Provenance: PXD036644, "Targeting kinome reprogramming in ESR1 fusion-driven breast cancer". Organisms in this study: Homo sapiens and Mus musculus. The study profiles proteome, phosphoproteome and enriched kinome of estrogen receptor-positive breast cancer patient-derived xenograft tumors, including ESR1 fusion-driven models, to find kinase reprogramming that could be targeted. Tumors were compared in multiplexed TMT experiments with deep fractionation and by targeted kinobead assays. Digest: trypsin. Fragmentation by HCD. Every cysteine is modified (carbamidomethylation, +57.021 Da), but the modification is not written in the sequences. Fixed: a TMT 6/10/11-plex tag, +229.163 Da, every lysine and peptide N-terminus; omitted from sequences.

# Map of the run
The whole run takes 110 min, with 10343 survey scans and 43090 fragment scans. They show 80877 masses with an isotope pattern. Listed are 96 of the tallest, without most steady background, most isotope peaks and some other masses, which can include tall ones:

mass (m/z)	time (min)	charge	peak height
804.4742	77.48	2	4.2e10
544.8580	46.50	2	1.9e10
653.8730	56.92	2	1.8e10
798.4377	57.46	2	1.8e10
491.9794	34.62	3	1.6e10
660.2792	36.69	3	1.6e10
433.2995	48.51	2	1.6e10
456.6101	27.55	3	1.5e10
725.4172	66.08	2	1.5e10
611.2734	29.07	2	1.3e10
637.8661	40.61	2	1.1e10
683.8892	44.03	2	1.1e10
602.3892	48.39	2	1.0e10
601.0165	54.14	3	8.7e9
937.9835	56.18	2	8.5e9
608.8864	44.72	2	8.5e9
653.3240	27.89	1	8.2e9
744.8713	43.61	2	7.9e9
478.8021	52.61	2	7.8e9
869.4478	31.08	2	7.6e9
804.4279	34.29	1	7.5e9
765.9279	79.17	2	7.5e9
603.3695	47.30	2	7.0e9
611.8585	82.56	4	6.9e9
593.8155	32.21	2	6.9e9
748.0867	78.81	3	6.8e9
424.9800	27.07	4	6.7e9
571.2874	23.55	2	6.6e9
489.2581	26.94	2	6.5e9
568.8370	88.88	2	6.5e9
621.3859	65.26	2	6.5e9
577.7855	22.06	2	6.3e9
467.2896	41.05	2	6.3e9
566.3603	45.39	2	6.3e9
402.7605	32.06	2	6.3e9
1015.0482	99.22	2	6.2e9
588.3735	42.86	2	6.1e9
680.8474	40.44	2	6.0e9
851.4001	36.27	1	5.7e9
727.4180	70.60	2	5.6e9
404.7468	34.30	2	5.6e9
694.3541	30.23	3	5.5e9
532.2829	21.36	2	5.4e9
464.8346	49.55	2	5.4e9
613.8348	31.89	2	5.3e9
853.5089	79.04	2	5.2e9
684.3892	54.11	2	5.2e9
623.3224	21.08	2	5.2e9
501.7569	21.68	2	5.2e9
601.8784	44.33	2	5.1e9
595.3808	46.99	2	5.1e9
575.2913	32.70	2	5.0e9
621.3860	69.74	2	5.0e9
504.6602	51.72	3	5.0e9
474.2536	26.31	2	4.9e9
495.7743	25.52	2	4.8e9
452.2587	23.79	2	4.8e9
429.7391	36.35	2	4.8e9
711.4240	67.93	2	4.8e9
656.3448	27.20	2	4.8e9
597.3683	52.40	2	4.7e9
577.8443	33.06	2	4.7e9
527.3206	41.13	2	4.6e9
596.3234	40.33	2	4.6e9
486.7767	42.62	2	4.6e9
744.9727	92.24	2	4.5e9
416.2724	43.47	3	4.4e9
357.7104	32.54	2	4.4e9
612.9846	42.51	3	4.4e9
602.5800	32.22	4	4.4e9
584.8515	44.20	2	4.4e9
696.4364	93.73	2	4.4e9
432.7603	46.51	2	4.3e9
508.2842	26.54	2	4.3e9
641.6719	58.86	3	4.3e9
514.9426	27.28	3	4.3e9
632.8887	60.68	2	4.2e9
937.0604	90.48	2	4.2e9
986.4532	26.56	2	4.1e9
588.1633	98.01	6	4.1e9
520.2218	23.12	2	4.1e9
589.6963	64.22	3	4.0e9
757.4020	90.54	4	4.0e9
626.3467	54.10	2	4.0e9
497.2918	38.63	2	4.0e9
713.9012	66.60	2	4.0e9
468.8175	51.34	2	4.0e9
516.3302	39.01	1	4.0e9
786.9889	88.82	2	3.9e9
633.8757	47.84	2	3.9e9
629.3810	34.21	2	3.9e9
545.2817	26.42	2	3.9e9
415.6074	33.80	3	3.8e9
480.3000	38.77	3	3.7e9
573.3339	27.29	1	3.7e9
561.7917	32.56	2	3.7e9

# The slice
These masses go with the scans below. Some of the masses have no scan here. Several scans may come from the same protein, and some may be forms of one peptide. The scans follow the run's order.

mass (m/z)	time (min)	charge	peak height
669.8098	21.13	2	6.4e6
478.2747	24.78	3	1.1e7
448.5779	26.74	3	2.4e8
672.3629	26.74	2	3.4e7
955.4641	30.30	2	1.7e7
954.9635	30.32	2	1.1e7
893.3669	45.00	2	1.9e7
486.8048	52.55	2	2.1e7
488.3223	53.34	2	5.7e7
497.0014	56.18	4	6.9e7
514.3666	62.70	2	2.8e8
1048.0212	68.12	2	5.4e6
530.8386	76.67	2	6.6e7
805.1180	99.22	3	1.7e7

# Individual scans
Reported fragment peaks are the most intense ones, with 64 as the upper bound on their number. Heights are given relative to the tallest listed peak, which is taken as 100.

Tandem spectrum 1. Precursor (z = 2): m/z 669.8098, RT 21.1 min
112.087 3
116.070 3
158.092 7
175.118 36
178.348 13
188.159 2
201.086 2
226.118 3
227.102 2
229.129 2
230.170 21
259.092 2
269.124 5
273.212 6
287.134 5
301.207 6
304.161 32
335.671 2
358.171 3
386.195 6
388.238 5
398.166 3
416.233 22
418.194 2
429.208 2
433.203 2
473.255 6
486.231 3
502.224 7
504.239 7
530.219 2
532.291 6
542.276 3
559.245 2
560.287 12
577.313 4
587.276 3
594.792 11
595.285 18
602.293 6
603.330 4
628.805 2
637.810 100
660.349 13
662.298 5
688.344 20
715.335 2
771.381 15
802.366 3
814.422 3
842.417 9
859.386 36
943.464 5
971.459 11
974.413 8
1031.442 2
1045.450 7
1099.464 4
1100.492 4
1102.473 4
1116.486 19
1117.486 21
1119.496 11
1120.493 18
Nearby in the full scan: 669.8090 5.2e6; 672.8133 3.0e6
Peptide matches: {"ADGSQM[Oxidation]AEER": "very high, 99%"}
Peaks accounted for:
112.087	Imm-R-NH3
158.092	y1-NH3
175.118	y1
230.170	tag ion
273.212	a1
287.134	y2-NH3
301.207	b1
304.161	y2
388.238	a2
416.233	b2
433.203	y3
473.255	b3
486.231	y4-H2O
504.239	y4
532.291	a4
542.276	b4-H2O
560.287	b4
587.276	y5-CH4SO
637.810	precursor-CH4SO++
660.349	a5
688.344	b5
715.335	y6-CH4SO
771.381	b6-CH4SO
802.366	y7-CH4SO
842.417	b7-CH4SO
859.386	y8-CH4SO
971.459	b8-CH4SO
974.413	y9-CH4SO

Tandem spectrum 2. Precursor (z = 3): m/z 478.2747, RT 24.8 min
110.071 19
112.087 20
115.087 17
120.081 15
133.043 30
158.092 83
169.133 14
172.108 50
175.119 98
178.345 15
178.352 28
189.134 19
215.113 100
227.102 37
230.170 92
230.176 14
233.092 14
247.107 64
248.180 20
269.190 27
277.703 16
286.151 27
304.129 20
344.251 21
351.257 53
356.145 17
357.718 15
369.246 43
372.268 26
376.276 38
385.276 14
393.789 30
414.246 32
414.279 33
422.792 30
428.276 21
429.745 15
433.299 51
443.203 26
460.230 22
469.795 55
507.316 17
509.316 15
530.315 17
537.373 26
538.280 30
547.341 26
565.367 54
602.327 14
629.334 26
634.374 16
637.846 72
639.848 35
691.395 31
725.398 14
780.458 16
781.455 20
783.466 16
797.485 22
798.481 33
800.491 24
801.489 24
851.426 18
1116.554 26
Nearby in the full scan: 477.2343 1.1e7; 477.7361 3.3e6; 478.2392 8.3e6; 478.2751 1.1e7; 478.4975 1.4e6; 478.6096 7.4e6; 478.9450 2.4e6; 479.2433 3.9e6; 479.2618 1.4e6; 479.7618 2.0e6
Peptide matches: {"RPVCGSNGK": "high, 90%"}
Peaks accounted for:
112.087	Imm-R-NH3
133.043	Imm-C(cam)
230.170	tag ion
376.276	y1
433.299	y2
530.315	y3-NH3
547.341	y3
565.367	b3-NH3
634.374	y4
691.395	y5
725.398	b4-NH3
851.426	y6

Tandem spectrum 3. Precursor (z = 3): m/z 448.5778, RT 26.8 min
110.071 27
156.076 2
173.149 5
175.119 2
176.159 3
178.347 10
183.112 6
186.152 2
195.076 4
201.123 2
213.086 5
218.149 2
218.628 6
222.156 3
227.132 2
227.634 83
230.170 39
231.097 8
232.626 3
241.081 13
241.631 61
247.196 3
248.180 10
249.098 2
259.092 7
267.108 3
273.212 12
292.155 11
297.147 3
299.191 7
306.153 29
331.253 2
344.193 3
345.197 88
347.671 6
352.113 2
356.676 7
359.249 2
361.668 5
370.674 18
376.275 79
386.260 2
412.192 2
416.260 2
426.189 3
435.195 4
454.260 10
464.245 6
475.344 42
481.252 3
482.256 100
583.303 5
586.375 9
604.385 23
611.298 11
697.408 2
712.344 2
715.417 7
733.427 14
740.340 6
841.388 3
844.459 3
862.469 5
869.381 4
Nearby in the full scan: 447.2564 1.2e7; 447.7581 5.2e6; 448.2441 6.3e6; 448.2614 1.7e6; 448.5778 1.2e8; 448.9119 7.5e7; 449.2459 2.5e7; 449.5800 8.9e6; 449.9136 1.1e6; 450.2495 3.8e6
Peptide matches: {"M[Oxidation]SFEDIK": "high, 85%"}
Peaks accounted for:
230.170	tag ion
359.249	y1-NH3
376.275	y1
464.245	b2
583.303	a3
586.375	y3-H2O
604.385	y3
611.298	b3
715.417	y4-H2O
733.427	y4
740.340	b4

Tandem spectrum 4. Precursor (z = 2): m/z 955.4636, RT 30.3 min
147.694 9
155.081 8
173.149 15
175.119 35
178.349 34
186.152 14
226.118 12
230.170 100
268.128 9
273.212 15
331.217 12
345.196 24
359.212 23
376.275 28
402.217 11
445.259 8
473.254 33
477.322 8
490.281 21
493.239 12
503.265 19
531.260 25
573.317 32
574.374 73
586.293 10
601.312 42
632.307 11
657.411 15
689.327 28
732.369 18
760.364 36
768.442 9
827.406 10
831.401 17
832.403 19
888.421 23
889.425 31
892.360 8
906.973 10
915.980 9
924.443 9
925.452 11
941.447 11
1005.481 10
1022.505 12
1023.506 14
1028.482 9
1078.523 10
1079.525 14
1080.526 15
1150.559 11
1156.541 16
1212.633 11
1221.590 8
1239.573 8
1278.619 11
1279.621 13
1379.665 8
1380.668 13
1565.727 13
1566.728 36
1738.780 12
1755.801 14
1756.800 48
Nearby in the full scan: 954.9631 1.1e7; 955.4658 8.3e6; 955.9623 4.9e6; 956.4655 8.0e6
Peptide matches: {"DGETGAAGPPGPSGPAGER via the M+1 peak": "very high, 99%"}
Peaks accounted for:
175.119	y1
226.118	internal AGP
230.170	tag ion
345.196	b1
402.217	b2
493.239	internal PPGPSG
503.265	a3
531.260	b3
586.293	y6
632.307	b4
689.327	b5
732.369	a6
760.364	b6
827.406	y9
831.401	b7
832.403	b7 isotope
888.421	b8
889.425	b8 isotope
924.443	y10
925.452	y10 isotope
1078.523	y12
1079.525	y12 isotope
1080.526	y12 2nd isotope

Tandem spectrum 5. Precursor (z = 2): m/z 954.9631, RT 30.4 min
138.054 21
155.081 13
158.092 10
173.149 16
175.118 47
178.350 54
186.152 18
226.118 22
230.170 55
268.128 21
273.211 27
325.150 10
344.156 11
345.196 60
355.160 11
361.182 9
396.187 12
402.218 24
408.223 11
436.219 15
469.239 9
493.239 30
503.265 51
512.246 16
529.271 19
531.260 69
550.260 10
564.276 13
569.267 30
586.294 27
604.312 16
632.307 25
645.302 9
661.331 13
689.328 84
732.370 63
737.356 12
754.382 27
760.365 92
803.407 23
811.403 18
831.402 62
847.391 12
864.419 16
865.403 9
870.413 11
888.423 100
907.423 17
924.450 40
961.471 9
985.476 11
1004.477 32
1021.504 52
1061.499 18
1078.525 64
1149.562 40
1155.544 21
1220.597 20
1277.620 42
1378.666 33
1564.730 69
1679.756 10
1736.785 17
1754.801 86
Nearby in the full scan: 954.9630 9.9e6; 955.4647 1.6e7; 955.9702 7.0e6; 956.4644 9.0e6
Peptide matches: {"DGETGAAGPPGPSGPAGER": "very high, 99%"}
Peaks accounted for:
155.081	internal GP
158.092	y1-NH3
175.118	y1
226.118	internal AGP
230.170	tag ion
344.156	y3-NH3
345.196	b1
355.160	internal PAGE
361.182	y3
396.187	internal PGPSG
402.218	b2
436.219	internal PPGPS
493.239	internal PPGPSG
503.265	a3
512.246	y5-NH3
529.271	y5
531.260	b3
569.267	y6-NH3
586.294	y6
604.312	a4
632.307	b4
661.331	a5
689.328	b5
732.370	a6
760.365	b6
803.407	a7
831.402	b7
870.413	b8-H2O
888.423	b8
907.423	y10-NH3
924.450	y10
985.476	b9
1004.477	y11-NH3
1021.504	y11
1061.499	y12-NH3
1078.525	y12
1149.562	y13
1220.597	y14
1277.620	y15
1378.666	y16
1564.730	y18

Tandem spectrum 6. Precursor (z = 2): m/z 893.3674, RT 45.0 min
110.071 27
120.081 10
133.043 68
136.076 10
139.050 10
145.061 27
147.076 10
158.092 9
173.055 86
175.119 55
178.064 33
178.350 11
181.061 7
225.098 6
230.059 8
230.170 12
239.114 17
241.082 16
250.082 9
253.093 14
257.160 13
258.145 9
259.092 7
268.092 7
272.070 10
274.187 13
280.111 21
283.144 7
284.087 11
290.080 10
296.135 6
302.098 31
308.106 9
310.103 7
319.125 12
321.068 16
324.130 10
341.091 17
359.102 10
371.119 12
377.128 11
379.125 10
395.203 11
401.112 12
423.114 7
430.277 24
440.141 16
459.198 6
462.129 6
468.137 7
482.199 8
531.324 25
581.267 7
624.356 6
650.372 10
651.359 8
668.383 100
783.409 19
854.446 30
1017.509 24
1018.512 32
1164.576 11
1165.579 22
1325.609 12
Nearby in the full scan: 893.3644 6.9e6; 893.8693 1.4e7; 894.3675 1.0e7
Peptide matches: unidentified

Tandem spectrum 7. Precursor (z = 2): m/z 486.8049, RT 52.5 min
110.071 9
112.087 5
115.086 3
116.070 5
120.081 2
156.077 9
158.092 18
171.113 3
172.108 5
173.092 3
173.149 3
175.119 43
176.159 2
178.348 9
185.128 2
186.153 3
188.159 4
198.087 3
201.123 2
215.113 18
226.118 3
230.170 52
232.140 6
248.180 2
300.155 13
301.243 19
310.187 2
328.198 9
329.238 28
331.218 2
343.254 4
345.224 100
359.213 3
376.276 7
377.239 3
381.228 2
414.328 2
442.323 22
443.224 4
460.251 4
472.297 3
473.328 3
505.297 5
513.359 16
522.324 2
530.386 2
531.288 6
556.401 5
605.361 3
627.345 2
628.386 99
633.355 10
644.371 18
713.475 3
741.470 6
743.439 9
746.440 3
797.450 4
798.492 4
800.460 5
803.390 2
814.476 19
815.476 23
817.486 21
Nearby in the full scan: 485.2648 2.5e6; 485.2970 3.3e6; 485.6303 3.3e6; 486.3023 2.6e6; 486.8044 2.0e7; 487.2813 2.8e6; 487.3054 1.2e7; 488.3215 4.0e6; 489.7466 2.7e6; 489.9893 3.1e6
Peptide matches: {"VLADLGR": "very high, 99%"}
Peaks accounted for:
112.087	Imm-R-NH3
158.092	y1-NH3
171.113	internal LG
175.119	y1
185.128	internal LA
215.113	y2-NH3
230.170	tag ion
232.140	y2
300.155	internal LAD
301.243	a1
328.198	y3-NH3
329.238	b1
345.224	y3
414.328	a2
442.323	b2
443.224	y4-NH3
460.251	y4
513.359	b3
531.288	y5
627.345	y6-NH3
628.386	b4
644.371	y6
713.475	a5
741.470	b5
798.492	b6

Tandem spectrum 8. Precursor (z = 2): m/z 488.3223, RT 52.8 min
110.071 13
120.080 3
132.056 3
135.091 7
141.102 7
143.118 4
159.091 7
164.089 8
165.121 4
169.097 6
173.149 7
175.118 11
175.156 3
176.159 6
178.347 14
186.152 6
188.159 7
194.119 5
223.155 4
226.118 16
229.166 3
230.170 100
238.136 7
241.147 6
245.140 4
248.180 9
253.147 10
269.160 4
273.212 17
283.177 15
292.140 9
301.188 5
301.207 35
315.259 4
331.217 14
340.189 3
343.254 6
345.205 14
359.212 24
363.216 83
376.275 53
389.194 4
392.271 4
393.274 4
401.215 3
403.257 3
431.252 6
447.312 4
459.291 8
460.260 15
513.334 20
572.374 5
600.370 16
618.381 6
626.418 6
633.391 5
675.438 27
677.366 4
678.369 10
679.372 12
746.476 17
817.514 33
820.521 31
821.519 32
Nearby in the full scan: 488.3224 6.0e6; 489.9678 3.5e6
Peptide matches: unidentified

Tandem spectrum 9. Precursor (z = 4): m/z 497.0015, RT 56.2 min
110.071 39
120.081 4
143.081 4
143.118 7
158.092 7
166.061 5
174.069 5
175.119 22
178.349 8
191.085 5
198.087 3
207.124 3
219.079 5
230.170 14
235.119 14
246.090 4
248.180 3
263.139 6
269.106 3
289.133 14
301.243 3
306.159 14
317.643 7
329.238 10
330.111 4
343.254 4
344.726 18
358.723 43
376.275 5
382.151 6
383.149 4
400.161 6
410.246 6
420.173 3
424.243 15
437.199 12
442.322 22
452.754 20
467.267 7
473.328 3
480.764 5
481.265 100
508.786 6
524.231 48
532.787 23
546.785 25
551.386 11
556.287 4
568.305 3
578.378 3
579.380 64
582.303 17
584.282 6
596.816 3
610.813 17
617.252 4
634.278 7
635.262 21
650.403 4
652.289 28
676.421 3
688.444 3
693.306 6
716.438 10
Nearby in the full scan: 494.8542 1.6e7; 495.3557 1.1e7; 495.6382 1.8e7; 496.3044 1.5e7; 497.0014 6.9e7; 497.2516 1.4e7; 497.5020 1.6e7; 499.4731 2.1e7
Peptide matches: {"VLHHMGGMAGLQSMMR": "very high, 99%"}
Peaks accounted for:
110.071	Imm-H
158.092	y1-NH3
175.119	y1
191.085	internal SM-CO
219.079	internal SM
230.170	tag ion
246.090	internal MGG
269.106	internal HM
289.133	y2-NH3
301.243	a1
306.159	y2
317.643	y5-H2O++
329.238	b1
358.723	b4++
383.149	internal HMGG
420.173	y3-NH3
424.243	b5++
437.199	y3
442.322	b2
452.754	b6++
481.265	b7++
524.231	y4
546.785	b8++
551.386	a3
579.380	b3
582.303	b9++
610.813	b10++
634.278	y5-H2O
635.262	y5-NH3
652.289	y5
688.444	a4
716.438	b4

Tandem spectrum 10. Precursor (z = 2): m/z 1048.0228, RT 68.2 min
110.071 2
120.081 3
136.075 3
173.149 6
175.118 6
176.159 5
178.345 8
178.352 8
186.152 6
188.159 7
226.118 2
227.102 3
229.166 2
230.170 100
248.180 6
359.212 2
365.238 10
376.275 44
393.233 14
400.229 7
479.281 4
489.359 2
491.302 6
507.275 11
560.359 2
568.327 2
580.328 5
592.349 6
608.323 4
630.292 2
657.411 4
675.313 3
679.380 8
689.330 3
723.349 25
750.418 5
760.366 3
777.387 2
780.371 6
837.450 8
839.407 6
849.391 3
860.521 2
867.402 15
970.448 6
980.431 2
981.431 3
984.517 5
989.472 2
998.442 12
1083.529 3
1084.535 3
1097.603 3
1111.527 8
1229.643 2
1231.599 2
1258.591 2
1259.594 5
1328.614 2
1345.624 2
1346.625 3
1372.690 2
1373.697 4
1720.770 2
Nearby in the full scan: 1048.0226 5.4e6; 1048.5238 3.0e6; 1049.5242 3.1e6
Peptide matches: {"YNTDGSMLFSASTDK": "very high, 99%"}
Peaks accounted for:
120.081	Imm-F
136.075	Imm-Y
230.170	tag ion
365.238	a1
376.275	y1
393.233	b1
479.281	a2
491.302	y2
507.275	b2
580.328	a3
592.349	y3
608.323	b3
679.380	y4
723.349	b4
750.418	y5
780.371	b5
837.450	y6
839.407	a6
849.391	b6-H2O
867.402	b6
970.448	a7
980.431	b7-H2O
981.431	b7-H2O isotope
984.517	y7
998.442	b7
1083.529	a8
1084.535	a8 isotope
1097.603	y8
1111.527	b8
1258.591	b9
1345.624	b10
1346.625	b10 isotope
1372.690	y11

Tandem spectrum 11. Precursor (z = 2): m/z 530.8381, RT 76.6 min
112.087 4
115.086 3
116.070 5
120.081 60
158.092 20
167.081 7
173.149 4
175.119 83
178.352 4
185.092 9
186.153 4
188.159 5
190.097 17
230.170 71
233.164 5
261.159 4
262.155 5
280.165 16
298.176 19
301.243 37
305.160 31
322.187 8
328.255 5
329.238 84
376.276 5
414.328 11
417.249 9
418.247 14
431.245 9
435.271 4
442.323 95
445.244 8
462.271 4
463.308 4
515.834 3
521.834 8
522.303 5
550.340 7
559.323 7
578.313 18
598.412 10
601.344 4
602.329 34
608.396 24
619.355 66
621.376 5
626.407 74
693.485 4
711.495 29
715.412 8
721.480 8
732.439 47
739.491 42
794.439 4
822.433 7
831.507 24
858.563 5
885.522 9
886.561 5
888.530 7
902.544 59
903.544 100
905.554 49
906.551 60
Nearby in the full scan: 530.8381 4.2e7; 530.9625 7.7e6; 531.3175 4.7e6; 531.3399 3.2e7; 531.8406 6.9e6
Peptide matches: {"VIPSLFR": "very high, 99%"}
Peaks accounted for:
112.087	Imm-R-NH3
120.081	Imm-F
158.092	y1-NH3
167.081	internal PS-H2O
175.119	y1
185.092	internal PS
230.170	tag ion
233.164	internal LF-CO
261.159	internal LF
280.165	internal IPS-H2O
298.176	internal IPS
301.243	a1
305.160	y2-NH3
322.187	y2
329.238	b1
414.328	a2
418.247	y3-NH3
435.271	y3
442.323	b2
445.244	internal PSLF
521.834	precursor-H2O++
522.303	y4
598.412	a4
601.344	y5-H2O
602.329	y5-NH3
608.396	b4-H2O
619.355	y5
626.407	b4
711.495	a5
715.412	y6-NH3
721.480	b5-H2O
732.439	y6
739.491	b5
858.563	a6
886.561	b6

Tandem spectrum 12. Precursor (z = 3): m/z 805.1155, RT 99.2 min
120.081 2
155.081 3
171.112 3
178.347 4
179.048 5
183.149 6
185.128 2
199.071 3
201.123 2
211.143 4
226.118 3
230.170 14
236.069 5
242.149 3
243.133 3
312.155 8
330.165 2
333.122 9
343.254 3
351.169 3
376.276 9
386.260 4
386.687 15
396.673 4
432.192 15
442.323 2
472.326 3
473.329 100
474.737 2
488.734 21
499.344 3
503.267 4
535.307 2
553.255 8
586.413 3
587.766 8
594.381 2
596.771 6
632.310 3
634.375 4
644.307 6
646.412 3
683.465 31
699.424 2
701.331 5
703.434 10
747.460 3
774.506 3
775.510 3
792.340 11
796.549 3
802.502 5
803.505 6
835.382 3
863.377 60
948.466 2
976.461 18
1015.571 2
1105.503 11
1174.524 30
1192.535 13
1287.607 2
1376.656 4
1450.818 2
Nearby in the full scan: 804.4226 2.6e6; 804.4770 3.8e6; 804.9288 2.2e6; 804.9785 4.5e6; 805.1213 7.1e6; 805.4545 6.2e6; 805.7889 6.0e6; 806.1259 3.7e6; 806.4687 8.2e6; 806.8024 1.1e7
Peptide matches: {"GTDECAIESIAVAAIPIPK": "very high, 99%"}
Peaks accounted for:
171.112	internal AV
183.149	internal IP-CO
185.128	internal AI
201.123	internal SI
211.143	internal IP
230.170	tag ion
242.149	internal AVA
243.133	internal IE
312.155	internal IES-H2O
330.165	internal IES
376.276	y1
473.329	y2
503.267	b3
586.413	y3
632.310	b4
646.412	y11-NH3++
683.465	y4
792.340	b5
796.549	y5
802.502	y14-H2O++
835.382	a6
863.377	b6
948.466	a7
976.461	b7
1105.503	b8
1174.524	b9-H2O
1192.535	b9
1287.607	b10-H2O
1376.656	b11

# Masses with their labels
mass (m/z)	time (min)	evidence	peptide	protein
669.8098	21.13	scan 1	ADGSQM[Oxidation]AEER	NAA35
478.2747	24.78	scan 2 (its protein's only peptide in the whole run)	RPVCGSNGK	FSTL1 (rests on one peptide)
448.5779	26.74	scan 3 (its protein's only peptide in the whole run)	M[Oxidation]SFEDIK	CYP11A1 (rests on one peptide)
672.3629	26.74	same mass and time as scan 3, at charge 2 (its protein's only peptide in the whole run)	M[Oxidation]SFEDIK	CYP11A1 (rests on one peptide)
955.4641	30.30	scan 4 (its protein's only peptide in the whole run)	DGETGAAGPPGPSGPAGER via the M+1 peak	Col2a1 (rests on one peptide)
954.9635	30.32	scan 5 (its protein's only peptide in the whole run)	DGETGAAGPPGPSGPAGER	Col2a1 (rests on one peptide)
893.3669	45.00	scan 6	not assigned	-
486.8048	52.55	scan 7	VLADLGR	SRP54
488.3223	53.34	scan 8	not assigned	-
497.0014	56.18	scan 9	VLHHMGGMAGLQSMMR	SRP54
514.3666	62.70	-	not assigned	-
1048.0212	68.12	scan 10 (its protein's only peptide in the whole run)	YNTDGSMLFSASTDK	SNRNP40 (rests on one peptide)
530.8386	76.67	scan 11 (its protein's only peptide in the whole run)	VIPSLFR	OTULINL (rests on one peptide)
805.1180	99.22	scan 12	GTDECAIESIAVAAIPIPK	Ctsc

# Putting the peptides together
- Scans 7 and 9: 2 peptides of Signal recognition particle subunit SRP54 (SRP54, P61011, Homo sapiens). These scans cover residues 2-8 and 470-485 of its 504 residues.